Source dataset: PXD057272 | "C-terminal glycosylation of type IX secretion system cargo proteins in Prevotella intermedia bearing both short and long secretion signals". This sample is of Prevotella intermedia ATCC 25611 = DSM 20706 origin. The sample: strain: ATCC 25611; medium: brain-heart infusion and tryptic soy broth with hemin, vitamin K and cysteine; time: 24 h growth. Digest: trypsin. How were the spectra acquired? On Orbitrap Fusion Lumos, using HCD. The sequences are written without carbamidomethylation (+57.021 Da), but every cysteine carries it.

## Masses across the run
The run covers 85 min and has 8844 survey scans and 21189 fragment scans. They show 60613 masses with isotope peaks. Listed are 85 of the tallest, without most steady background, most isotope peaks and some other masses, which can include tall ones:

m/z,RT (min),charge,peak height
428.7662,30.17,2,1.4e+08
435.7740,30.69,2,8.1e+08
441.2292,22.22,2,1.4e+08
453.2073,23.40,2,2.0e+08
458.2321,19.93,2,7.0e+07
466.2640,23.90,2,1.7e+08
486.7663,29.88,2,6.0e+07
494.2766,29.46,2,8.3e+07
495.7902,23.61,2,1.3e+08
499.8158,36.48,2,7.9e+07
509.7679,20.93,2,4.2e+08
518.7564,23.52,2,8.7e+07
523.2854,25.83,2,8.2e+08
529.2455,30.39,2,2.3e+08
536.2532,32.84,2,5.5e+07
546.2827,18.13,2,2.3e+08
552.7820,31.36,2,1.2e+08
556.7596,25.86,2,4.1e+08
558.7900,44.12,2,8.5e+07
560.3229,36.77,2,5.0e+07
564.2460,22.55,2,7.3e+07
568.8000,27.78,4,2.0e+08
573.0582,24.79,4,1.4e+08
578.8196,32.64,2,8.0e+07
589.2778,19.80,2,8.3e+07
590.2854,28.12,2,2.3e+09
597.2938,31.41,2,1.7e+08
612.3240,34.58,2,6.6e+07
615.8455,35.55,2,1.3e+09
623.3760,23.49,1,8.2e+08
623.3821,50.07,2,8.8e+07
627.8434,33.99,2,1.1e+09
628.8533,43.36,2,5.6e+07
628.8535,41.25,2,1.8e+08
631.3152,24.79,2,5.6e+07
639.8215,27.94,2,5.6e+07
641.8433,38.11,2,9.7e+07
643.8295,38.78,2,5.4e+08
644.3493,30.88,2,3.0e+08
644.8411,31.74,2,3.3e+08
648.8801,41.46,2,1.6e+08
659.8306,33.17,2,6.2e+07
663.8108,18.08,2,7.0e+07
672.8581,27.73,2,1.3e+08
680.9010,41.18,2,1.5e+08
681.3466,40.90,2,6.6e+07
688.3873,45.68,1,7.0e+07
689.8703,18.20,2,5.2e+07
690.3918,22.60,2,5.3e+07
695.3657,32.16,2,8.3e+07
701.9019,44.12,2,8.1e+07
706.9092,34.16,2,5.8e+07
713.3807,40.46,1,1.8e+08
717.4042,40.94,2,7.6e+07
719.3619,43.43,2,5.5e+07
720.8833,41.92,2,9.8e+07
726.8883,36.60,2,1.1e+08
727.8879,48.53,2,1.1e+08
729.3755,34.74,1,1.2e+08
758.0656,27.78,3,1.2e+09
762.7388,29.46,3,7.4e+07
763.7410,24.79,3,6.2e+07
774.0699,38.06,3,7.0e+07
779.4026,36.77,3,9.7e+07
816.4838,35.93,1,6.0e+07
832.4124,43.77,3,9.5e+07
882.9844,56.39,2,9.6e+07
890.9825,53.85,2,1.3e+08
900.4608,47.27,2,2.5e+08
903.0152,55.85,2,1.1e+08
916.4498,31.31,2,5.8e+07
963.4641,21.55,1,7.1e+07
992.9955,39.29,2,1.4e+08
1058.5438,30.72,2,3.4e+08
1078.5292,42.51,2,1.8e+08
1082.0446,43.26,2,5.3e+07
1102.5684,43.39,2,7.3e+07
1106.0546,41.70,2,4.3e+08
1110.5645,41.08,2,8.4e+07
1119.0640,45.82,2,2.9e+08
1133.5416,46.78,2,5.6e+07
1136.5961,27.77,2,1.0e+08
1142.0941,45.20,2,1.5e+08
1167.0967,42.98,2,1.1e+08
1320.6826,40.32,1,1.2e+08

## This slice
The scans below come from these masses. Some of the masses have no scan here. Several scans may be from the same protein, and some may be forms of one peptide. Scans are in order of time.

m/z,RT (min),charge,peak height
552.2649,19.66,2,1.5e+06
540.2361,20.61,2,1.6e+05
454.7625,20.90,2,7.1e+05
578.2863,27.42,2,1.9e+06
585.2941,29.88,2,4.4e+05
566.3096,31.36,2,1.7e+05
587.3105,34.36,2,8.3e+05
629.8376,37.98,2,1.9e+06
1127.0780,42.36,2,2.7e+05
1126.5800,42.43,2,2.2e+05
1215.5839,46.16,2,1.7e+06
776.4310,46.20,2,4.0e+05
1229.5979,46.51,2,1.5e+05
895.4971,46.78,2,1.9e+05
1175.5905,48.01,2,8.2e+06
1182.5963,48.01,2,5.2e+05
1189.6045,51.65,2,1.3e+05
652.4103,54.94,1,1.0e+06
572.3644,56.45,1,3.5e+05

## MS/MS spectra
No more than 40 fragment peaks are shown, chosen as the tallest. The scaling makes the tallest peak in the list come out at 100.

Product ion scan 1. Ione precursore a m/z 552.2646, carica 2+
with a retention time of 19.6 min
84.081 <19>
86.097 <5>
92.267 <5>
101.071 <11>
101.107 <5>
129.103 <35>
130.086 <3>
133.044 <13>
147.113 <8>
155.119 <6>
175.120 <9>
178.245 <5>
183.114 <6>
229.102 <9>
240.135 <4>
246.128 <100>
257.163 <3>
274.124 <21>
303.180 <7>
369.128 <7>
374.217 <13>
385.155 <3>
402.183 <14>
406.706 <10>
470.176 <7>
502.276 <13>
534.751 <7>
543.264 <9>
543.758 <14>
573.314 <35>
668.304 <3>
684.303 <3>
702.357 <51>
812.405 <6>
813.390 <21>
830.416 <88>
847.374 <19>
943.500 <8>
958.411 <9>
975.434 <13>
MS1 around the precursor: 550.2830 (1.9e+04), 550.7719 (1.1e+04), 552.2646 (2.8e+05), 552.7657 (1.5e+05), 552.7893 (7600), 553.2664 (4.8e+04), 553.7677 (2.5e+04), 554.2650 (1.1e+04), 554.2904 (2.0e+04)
Possible sequences:
1. CLQEAQAQR (near certain)
Marked peaks: y1 175.12, y2 303.18, y3 374.22, y4 502.28, y5 573.31, y6 702.36, y7 830.42, y8 943.50, b2 274.12, b3 402.18, y7-18 812.41, y7-17 813.39, y7-18^2 406.71, b3-17 385.16, a1 133.04, a2 246.13, precursor-18^2 543.26, precursor-17^2 543.76, imm(L/I) 86.10, imm(Q) 101.07

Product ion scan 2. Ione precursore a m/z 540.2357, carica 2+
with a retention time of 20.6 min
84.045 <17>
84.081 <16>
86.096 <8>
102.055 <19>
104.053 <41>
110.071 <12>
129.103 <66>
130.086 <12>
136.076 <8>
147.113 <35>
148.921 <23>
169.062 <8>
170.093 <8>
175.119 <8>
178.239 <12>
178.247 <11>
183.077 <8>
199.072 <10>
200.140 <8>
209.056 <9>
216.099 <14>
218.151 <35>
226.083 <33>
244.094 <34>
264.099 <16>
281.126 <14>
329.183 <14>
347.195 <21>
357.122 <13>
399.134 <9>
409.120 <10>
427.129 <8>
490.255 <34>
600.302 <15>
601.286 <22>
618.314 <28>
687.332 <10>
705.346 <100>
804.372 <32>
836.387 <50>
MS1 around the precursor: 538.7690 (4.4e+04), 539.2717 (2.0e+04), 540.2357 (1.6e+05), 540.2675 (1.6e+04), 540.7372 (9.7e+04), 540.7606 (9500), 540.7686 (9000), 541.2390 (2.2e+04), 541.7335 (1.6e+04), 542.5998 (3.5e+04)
Possible sequences:
1. ENMSQE[Methyl]EAK (very likely)
Marked peaks: y1 147.11, y2 218.15, y3 347.20, y4 490.26, y5 618.31, y6 705.35, y7 836.39, b2 244.09, y1-18 129.10, y1-17 130.09, y2-18 200.14, y3-18 329.18, y5-18 600.30, y5-17 601.29, y6-18 687.33, b2-18 226.08, b3-18 357.12, a1 102.06, a2 216.10, imm(E-18) 84.05, imm(K-17) 84.08, imm(M) 104.05

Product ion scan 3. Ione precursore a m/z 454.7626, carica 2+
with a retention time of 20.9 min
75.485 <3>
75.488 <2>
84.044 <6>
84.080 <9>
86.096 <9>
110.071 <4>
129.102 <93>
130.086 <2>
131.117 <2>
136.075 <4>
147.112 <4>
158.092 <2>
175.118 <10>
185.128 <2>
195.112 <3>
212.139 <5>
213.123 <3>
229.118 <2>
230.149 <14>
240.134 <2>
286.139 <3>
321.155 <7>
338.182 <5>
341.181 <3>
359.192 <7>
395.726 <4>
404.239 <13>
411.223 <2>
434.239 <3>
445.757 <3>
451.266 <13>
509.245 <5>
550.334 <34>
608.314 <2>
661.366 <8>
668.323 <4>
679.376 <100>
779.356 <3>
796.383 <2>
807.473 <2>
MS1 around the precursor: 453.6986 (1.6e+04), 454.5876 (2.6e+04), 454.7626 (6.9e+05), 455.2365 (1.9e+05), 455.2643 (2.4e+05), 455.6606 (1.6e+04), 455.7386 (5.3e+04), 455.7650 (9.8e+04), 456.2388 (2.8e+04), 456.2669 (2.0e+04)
Possible sequences:
1. TKEVIYR (near certain)
Marked peaks: y1 175.12, y2 338.18, y3 451.27, y4 550.33, y5 679.38, y6 807.47, y6^2 404.24, b2 230.15, b3 359.19, y1-17 158.09, y2-17 321.16, y3-17 434.24, y5-18 661.37, y6-17^2 395.73, b2-18 212.14, b2-17 213.12, b3-18 341.18, precursor-18^2 445.76, internal EV 229.12, imm(E-18) 84.04, imm(K-17) 84.08, imm(L/I) 86.10, imm(Y) 136.08

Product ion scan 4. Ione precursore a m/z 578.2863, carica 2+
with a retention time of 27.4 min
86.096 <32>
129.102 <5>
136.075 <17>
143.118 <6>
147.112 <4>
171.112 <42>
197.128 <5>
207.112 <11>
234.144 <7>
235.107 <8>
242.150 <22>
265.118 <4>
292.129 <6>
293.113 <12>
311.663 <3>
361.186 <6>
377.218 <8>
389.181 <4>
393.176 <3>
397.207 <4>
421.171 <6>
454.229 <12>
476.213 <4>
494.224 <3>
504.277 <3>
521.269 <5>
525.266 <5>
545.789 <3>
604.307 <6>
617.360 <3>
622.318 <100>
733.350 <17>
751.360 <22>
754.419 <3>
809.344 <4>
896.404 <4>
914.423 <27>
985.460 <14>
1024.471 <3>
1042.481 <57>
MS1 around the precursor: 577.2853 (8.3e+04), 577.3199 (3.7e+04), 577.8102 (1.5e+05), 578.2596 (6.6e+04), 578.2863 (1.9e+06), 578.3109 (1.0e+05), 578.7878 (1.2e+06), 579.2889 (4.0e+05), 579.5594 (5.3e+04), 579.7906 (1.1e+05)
Possible sequences:
1. IGAYEPAGYSK (near certain)
Marked peaks: y1 147.11, y2 234.14, y3 397.21, y4 454.23, y5 525.27, y6 622.32, y6^2 311.66, y7 751.36, y8 914.42, y9 985.46, y10 1042.48, b2 171.11, b3 242.15, y1-18 129.10, y6-18 604.31, y7-18 733.35, y10-18 1024.47, a2 143.12, internal AY-28 207.11, internal AY 235.11, internal YE-28 265.12, internal GAY 292.13, internal YE 293.11, internal PAGY 389.18, internal GAYE 421.17, internal PAGYS 476.21, imm(L/I) 86.10, imm(Y) 136.08

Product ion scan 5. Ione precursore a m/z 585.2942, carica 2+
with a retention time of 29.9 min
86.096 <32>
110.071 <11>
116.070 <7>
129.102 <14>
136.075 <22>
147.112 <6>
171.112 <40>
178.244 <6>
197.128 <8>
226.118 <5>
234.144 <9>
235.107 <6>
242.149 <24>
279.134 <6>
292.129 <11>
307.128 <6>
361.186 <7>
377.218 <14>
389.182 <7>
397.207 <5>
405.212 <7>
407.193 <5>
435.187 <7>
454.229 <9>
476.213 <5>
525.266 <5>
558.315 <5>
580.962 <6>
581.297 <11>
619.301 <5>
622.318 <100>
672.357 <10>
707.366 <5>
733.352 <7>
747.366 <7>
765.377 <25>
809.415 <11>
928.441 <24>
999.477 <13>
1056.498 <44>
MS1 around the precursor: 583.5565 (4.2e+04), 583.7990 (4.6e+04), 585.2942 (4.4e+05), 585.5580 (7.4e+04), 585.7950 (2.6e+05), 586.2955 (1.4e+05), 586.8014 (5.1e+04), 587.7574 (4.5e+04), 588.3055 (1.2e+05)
Possible sequences:
1. IGAYEPAGYTK (near certain)
Marked peaks: y1 147.11, y7 765.38, y8 928.44, y9 999.48, y10 1056.50, b2 171.11, b3 242.15, b4 405.21, y1-18 129.10, y6-17 619.30, y7-18 747.37, a4 377.22, internal PAG 226.12, internal AY 235.11, internal GAY 292.13, internal PAGY 389.18, imm(L/I) 86.10, imm(Y) 136.08

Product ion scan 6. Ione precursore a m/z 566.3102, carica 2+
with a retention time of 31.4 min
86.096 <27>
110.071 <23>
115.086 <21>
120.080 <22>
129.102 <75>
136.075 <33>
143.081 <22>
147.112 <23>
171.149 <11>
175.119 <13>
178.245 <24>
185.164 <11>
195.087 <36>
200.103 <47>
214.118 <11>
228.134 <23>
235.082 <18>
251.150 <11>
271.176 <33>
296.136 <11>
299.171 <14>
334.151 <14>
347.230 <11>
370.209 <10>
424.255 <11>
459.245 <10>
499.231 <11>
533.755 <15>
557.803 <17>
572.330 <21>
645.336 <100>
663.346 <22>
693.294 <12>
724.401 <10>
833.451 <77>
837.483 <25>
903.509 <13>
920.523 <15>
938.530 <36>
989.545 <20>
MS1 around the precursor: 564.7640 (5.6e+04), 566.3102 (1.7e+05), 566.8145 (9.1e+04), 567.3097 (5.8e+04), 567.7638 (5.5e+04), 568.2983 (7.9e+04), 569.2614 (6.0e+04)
Possible sequences:
1. AAGVGLW[Oxidation]NSIK (long shot)
2. AAGVGIW[Oxidation]NSIK (long shot)
The sequence fits with Ile and with Leu.
Marked peaks, taking the likeliest candidate: y1 147.11, y3 347.23, y5 663.35, y7 833.45, y9 989.55, b2 143.08, b3 200.10, b4 299.17, y1-18 129.10, y5-18 645.34, a2 115.09, a4 271.18, precursor-17^2 557.80, internal GVG 214.12, internal AGV 228.13, imm(L/I) 86.10

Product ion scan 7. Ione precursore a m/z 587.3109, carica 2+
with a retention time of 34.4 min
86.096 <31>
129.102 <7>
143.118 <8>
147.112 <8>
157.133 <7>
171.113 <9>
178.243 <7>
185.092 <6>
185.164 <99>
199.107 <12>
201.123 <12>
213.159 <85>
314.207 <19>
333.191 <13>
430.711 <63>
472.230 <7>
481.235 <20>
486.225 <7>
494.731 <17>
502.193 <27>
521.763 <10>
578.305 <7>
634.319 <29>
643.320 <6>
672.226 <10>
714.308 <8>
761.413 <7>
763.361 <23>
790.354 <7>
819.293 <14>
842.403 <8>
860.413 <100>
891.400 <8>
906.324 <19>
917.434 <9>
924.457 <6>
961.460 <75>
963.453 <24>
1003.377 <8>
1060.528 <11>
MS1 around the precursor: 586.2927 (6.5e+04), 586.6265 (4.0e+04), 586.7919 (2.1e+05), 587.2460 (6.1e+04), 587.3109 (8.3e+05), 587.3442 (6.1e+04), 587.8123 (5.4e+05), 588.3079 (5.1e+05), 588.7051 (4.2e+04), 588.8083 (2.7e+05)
Possible sequences:
1. IVTPEGTE[Methyl]WK (very likely)
Marked peaks: y1 147.11, y2 333.19, y5 634.32, y6 763.36, y7 860.41, y7^2 430.71, y8 961.46, y8^2 481.24, y9 1060.53, b2 213.16, b3 314.21, y1-18 129.10, y7-18 842.40, y8-18^2 472.23, y9-18^2 521.76, a2 185.16, precursor-18^2 578.31, internal TP-28 171.11, internal TP 199.11, internal VT 201.12, internal PEGTE[Methyl]W 714.31, imm(L/I) 86.10

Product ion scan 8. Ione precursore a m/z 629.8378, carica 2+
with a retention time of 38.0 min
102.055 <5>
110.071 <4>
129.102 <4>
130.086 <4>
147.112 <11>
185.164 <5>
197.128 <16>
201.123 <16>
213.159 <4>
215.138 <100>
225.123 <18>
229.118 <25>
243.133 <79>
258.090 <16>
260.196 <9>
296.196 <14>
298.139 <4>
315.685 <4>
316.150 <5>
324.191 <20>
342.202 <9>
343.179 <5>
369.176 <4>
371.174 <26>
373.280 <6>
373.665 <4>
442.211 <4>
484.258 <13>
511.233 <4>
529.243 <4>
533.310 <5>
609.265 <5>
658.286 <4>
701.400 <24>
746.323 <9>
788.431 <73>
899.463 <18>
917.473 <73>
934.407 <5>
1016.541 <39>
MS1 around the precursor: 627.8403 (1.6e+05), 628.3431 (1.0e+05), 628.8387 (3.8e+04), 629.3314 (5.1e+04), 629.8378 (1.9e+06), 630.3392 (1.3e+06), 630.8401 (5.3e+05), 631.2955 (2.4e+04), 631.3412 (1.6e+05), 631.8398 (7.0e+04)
Possible sequences:
1. ELVESAPCIIK (near certain)
Marked peaks: y1 147.11, y2 260.20, y3 373.28, y4 533.31, y5^2 315.69, y6 701.40, y7 788.43, y8 917.47, y9 1016.54, b2 243.13, b3 342.20, y1-18 129.10, y1-17 130.09, y8-18 899.46, b2-18 225.12, b3-18 324.19, a1 102.06, a2 215.14, internal LV-28 185.16, internal VE-28 201.12, internal LV 213.16, internal VE 229.12, internal PC 258.09, internal VES-18 298.14, internal VES 316.15, internal PCI 371.17, internal APCI 442.21, internal PCII 484.26

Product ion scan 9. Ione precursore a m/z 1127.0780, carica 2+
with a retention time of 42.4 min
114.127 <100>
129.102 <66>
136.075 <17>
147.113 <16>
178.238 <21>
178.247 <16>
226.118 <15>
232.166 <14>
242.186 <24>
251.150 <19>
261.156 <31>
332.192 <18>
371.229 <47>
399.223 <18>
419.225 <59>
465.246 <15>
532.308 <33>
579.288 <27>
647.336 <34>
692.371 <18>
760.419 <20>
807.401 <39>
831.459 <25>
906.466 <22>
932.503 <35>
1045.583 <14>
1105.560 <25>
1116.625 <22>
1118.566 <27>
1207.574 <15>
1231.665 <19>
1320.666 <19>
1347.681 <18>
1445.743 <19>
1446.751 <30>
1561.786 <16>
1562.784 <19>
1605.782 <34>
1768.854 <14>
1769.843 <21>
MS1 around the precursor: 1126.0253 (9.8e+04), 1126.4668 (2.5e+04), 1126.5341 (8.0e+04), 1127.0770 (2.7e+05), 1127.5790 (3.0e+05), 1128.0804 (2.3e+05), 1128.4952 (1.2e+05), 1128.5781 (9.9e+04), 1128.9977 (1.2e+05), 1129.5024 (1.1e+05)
Possible sequences:
1. LKELYCNTNALTALDLSANK via the M+1 peak (very likely)
Marked peaks: y1 147.11, y2 261.16, y3 332.19, y4 419.23, y5 532.31, y6 647.34, y7 760.42, y8 831.46, y9 932.50, y10 1045.58, y11 1116.63, y15 1605.78, y16 1768.85, b2 242.19, b3 371.23, b6 807.40, b10 1207.57, b11 1320.67, y1-18 129.10, imm(Y) 136.08, y16 M+1 1769.84

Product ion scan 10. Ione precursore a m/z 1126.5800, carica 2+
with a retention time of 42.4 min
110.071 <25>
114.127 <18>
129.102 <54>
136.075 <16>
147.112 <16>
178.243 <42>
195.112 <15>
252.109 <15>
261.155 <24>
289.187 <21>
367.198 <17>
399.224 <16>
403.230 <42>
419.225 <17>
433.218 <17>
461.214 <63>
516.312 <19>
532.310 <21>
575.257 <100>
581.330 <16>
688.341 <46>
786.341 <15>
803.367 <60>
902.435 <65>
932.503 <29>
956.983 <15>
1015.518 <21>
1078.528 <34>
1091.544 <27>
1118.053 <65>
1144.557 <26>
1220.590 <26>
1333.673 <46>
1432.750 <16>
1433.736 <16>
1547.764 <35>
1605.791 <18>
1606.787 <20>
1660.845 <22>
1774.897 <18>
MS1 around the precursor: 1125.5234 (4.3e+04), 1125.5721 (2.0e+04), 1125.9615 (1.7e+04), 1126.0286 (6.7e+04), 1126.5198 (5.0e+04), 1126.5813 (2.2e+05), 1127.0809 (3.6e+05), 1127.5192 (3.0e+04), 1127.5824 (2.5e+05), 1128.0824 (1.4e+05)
Possible sequences:
1. LKELYCNTNALTALDLSANK (very likely)
Marked peaks: y1 147.11, y2 261.16, y4 419.23, y5 532.31, y9 932.50, y15 1605.79, y1-18 129.10, imm(Y) 136.08, y15 M+1 1606.79

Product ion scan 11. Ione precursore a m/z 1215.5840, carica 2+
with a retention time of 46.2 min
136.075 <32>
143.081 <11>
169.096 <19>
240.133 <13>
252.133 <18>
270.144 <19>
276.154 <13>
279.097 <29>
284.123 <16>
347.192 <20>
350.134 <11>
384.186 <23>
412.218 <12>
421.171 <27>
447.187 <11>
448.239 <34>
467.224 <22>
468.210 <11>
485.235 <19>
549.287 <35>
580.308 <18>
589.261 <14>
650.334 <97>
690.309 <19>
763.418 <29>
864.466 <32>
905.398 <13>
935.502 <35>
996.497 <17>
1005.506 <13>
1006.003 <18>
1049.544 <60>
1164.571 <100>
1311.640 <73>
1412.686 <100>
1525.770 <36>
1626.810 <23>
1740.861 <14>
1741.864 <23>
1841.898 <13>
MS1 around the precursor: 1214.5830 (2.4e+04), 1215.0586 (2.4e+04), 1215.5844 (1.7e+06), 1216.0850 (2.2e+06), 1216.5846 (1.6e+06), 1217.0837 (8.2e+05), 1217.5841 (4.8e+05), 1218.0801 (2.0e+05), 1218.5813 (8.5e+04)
Possible sequences:
1. AAYDPATNTLTFDNATITTTAEK (near certain)
Marked peaks: y2 276.15, y3 347.19, y4 448.24, y5 549.29, y6 650.33, y7 763.42, y8 864.47, y9 935.50, y10 1049.54, y11 1164.57, y12 1311.64, y13 1412.69, y14 1525.77, y15 1626.81, y16 1740.86, y17 1841.90, y19^2 1005.51, b2 143.08, b4 421.17, b6 589.26, b7 690.31, b9 905.40, y19-18^2 996.50, internal PA 169.10, internal PAT-18 252.13, internal PAT 270.14, internal YD 279.10, internal DPA 284.12, internal AYD 350.13, internal PATN 384.19, internal AYDP 447.19, internal PATNT 485.24, imm(Y) 136.08, y19^2 M+1 1006.00, y16 M+1 1741.86

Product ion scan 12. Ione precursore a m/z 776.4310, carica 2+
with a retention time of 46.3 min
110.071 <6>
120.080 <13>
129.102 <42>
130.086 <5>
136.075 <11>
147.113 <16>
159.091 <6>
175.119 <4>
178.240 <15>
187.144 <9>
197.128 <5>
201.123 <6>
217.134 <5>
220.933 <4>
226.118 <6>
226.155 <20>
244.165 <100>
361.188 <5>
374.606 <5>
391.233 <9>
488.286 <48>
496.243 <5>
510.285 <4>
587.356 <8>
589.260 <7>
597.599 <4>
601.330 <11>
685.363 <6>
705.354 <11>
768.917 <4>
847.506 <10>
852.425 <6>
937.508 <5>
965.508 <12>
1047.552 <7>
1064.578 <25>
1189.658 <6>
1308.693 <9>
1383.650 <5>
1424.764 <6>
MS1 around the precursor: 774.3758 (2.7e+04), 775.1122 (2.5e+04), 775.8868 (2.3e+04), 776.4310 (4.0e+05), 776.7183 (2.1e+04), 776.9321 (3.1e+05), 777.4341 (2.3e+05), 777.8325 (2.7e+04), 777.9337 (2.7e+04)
Possible sequences:
1. KSFENVFLVPFPK (near certain)
Marked peaks: y1 147.11, y2 244.17, y3 391.23, y4 488.29, y5 587.36, y7 847.51, y10 1189.66, b6 705.35, b7 852.43, b8 965.51, b9 1064.58, b11 1308.69, y1-18 129.10, y1-17 130.09, y2-18 226.16, b5-17 589.26, b9-17 1047.55, a8 937.51, internal VP 197.13, internal NVF 361.19, imm(F) 120.08

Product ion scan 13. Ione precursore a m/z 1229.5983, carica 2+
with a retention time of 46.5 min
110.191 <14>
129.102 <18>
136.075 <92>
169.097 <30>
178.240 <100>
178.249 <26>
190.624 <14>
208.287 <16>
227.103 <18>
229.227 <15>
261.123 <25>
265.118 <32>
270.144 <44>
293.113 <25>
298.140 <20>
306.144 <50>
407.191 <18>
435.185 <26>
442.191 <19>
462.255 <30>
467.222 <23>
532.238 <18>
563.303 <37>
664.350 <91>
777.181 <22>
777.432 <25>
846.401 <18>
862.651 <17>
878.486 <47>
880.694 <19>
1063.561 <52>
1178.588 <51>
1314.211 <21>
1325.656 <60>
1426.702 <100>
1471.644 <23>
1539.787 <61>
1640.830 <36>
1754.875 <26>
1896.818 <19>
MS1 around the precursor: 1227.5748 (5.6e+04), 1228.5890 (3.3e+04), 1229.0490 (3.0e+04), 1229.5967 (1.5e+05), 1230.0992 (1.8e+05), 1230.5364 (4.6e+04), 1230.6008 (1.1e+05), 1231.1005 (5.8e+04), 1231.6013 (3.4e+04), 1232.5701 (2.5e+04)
Possible sequences: none found

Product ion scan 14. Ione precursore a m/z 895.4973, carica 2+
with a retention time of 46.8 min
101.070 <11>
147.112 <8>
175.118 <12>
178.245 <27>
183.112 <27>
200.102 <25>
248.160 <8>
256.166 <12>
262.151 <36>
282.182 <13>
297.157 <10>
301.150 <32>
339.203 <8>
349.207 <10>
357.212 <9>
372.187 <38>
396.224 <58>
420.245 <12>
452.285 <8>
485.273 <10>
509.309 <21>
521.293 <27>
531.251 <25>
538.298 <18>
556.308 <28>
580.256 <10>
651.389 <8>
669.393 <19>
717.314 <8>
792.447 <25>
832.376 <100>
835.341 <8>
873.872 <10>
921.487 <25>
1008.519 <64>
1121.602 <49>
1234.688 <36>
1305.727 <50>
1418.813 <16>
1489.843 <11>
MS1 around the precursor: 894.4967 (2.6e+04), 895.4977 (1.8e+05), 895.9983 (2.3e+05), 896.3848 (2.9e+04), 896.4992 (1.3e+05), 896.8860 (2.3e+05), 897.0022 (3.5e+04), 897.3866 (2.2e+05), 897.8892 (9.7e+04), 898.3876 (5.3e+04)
Possible sequences:
1. TAQALALLSEGTITATTK (near certain)
Marked peaks: y1 147.11, y2 248.16, y3 349.21, y4 420.25, y5 521.29, y8 792.45, y9 921.49, y10 1008.52, y11 1121.60, y12 1234.69, y13 1305.73, y14 1418.81, y15 1489.84, b3 301.15, b4 372.19, b5 485.27, b6 556.31, b7 669.39, b6-18 538.30, internal AQ 200.10, internal ALA 256.17, imm(Q) 101.07

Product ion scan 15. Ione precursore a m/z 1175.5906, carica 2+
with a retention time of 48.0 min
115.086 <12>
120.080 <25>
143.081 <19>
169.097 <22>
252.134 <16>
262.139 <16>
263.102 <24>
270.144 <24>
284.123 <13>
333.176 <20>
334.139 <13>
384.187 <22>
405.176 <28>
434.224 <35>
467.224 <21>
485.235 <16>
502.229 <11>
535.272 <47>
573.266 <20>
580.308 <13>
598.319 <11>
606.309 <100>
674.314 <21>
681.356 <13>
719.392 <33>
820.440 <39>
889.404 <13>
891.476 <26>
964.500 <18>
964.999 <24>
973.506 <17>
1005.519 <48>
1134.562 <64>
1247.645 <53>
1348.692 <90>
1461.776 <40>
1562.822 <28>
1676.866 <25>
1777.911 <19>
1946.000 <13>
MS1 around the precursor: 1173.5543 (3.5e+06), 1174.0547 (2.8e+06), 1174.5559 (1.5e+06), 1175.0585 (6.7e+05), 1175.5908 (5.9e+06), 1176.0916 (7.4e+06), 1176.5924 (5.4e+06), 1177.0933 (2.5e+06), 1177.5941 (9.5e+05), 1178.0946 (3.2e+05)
Possible sequences:
1. AAFDPATNTLTLENATIATTADK (near certain)
Marked peaks: y2 262.14, y3 333.18, y4 434.22, y5 535.27, y6 606.31, y7 719.39, y8 820.44, y9 891.48, y10 1005.52, y11 1134.56, y12 1247.65, y13 1348.69, y14 1461.78, y15 1562.82, y16 1676.87, y17 1777.91, y19 1946.00, y19^2 973.51, b2 143.08, b4 405.18, b5 502.23, b6 573.27, b7 674.31, b9 889.40, y19-18^2 964.50, y19-17^2 965.00, a2 115.09, internal PA 169.10, internal PAT-18 252.13, internal FD 263.10, internal PAT 270.14, internal DPA 284.12, internal AFD 334.14, internal PATN 384.19, internal PATNT 485.24, internal PATNTL 598.32, imm(F) 120.08

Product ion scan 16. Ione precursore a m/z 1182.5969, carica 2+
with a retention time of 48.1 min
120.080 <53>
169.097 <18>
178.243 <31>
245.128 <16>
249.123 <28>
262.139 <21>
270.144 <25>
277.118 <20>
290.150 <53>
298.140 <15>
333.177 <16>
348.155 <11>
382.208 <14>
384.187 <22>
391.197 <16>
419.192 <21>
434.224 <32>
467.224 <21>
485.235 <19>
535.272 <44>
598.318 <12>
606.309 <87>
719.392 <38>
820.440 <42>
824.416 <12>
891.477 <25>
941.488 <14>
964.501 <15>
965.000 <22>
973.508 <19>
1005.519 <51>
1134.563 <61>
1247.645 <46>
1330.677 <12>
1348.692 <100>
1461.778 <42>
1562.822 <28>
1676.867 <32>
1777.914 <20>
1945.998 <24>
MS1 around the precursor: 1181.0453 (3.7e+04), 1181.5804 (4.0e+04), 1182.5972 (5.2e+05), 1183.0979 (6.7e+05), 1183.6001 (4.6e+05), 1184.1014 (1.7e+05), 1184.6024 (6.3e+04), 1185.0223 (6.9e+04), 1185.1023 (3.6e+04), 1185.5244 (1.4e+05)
Possible sequences: not identified

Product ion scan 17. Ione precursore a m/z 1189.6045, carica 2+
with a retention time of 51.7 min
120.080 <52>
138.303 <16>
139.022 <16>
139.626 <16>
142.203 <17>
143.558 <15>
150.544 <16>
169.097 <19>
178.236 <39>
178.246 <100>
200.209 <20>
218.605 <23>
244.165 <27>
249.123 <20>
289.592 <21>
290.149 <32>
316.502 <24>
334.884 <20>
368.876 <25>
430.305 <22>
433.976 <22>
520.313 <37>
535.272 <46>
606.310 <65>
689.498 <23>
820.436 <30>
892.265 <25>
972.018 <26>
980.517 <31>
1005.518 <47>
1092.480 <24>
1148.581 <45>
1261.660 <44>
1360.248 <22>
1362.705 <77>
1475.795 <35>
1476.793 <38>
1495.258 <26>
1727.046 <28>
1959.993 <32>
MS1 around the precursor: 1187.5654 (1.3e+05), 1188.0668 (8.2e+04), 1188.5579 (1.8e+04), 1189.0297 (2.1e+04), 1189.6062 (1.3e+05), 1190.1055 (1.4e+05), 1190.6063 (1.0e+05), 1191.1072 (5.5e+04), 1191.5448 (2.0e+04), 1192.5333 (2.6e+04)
Possible sequences: no peptide assigned

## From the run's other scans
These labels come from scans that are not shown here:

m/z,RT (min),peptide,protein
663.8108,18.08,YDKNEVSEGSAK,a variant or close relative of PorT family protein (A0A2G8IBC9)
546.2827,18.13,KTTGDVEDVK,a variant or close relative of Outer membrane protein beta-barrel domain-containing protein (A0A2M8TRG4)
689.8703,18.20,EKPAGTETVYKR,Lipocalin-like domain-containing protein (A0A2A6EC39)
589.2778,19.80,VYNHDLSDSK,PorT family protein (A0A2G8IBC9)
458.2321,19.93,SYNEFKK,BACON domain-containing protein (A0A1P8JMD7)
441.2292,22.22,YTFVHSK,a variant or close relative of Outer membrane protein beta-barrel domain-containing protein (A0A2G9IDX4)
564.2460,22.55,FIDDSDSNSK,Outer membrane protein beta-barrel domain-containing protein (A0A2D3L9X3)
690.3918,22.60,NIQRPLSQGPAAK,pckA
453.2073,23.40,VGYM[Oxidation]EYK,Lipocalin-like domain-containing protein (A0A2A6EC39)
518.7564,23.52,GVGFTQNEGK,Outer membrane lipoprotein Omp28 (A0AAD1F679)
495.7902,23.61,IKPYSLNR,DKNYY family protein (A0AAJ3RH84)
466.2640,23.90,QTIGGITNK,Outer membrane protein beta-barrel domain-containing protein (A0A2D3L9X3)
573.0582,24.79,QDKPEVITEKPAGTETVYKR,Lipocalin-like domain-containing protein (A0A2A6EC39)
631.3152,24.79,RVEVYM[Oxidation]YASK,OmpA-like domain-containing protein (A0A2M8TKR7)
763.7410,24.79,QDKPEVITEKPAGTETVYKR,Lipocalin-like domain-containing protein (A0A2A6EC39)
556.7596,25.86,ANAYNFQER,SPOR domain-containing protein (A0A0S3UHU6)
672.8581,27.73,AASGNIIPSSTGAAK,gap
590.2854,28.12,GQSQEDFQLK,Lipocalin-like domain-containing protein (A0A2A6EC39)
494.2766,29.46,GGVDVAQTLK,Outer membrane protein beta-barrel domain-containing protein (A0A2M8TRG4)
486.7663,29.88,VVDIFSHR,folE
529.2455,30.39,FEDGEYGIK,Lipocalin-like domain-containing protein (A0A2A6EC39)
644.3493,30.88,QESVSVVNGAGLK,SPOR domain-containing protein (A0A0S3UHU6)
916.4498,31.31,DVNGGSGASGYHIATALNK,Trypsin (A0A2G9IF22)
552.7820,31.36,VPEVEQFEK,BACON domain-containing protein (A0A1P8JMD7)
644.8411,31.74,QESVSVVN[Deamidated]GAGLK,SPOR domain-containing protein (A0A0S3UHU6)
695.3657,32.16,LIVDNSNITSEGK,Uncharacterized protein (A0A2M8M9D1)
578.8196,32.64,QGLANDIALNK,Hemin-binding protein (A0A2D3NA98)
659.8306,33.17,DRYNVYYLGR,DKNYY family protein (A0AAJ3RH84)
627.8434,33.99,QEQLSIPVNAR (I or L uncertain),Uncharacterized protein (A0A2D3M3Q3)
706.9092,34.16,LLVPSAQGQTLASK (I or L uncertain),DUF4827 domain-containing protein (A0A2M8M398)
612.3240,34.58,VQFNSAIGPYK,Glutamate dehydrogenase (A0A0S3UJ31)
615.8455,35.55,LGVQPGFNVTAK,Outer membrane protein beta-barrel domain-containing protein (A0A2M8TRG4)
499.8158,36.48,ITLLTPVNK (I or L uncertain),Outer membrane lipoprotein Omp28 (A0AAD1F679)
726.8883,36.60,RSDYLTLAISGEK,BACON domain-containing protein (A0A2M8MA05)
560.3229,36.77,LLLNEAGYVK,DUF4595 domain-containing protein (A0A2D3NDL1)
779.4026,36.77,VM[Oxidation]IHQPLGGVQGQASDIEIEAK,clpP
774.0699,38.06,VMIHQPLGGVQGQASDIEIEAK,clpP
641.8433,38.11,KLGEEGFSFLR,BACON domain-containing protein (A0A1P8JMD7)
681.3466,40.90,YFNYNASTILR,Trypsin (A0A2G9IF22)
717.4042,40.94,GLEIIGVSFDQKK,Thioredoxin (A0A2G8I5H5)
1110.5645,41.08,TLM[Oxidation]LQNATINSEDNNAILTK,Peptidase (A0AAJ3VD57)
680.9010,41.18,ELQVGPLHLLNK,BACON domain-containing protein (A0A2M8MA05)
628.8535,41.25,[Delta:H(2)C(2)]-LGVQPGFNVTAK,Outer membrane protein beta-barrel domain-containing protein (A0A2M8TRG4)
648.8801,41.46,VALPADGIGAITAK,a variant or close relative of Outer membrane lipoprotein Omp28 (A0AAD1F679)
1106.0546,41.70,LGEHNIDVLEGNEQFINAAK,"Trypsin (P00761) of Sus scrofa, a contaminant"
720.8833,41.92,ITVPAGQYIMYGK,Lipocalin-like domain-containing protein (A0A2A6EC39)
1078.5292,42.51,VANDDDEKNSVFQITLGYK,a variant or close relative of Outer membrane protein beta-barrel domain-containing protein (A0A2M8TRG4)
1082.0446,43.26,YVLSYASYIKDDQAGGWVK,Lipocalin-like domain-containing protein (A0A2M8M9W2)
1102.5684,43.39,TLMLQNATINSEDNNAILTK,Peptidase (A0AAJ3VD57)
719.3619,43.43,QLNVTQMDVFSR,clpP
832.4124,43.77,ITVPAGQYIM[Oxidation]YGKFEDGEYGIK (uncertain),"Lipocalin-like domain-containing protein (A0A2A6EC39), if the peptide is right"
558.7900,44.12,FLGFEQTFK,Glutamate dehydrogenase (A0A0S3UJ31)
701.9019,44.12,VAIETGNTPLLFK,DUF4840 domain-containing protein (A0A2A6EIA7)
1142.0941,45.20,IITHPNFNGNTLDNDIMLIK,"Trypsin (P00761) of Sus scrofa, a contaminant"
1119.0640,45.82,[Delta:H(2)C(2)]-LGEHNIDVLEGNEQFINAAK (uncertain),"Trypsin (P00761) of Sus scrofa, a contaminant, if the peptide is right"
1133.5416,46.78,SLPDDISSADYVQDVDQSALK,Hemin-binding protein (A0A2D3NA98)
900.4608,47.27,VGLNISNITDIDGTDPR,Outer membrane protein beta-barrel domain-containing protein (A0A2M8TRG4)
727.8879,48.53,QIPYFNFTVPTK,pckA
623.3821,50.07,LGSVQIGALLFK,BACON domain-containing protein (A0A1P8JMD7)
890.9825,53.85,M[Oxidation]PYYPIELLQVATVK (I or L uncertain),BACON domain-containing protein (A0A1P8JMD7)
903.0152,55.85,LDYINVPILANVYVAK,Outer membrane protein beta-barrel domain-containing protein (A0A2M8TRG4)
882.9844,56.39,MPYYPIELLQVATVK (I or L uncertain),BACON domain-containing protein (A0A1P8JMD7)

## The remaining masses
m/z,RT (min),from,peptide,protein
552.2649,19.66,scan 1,CLQEAQAQR,kbl
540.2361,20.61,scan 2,ENMSQE[Methyl]EAK,a variant or close relative of 50S ribosomal protein L7/L12 (A0A2M8MB88)
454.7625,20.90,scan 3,TKEVIYR,Peptidase M64 (A0A2G9IDQ5)
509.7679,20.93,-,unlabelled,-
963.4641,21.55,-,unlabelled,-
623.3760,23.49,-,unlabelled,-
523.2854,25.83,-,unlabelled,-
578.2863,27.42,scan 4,IGAYEPAGYSK,Peptidase M64 (A0A2G9IDQ5)
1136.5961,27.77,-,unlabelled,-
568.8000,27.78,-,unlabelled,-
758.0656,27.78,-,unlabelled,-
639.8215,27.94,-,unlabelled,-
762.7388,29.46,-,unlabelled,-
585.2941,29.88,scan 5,IGAYEPAGYTK,a variant or close relative of Peptidase M64 (A0A2G9IDQ5)
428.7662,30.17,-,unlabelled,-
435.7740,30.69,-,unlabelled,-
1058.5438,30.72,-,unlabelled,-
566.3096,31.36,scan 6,AAGVGLW[Oxidation]NSIK (only a guess),"a variant or close relative of 50S ribosomal protein L7/L12 (A0A2M8MB88), if the peptide is right"
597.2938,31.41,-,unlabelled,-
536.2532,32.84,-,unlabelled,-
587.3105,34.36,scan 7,IVTPEGTE[Methyl]WK,50S ribosomal protein L7/L12 (A0A2M8MB88)
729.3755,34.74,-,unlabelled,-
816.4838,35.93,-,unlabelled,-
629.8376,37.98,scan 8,ELVESAPCIIK,50S ribosomal protein L7/L12 (A0A2M8MB88) (or a close relative)
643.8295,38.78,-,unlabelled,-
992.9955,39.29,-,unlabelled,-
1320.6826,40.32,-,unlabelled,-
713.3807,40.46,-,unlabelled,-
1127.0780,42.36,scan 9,LKELYCNTNALTALDLSANK via the M+1 peak,Leucine rich repeat protein (A0A0T7AN74)
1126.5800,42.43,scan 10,LKELYCNTNALTALDLSANK,Leucine rich repeat protein (A0A0T7AN74)
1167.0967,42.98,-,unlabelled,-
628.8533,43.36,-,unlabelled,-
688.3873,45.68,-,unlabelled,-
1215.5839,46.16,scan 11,AAYDPATNTLTFDNATITTTAEK,a variant or close relative of 50S ribosomal protein L7/L12 (A0A2M8MB88)
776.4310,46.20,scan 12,KSFENVFLVPFPK,Peptidase M64 (A0A2G9IDQ5)
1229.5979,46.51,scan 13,unlabelled,-
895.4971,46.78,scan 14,TAQALALLSEGTITATTK,Penicillin-binding protein (A0A2D3LN82)
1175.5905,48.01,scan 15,AAFDPATNTLTLENATIATTADK,50S ribosomal protein L7/L12 (A0A2M8MB88)
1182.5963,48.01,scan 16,unlabelled,-
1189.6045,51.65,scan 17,unlabelled,-
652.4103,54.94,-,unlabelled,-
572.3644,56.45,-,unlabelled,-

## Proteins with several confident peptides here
- Scans 2, 7, 8, 11 and 15: 5 peptides of 50S ribosomal protein L7/L12 (CUB97_02415, A0A2M8MB88) or of its close relatives. Scan 6 may belong here too.
- Scans 3, 4, 5 and 12: 4 peptides of Peptidase M64 (CUB97_10805, A0A2G9IDQ5) or of its close relatives.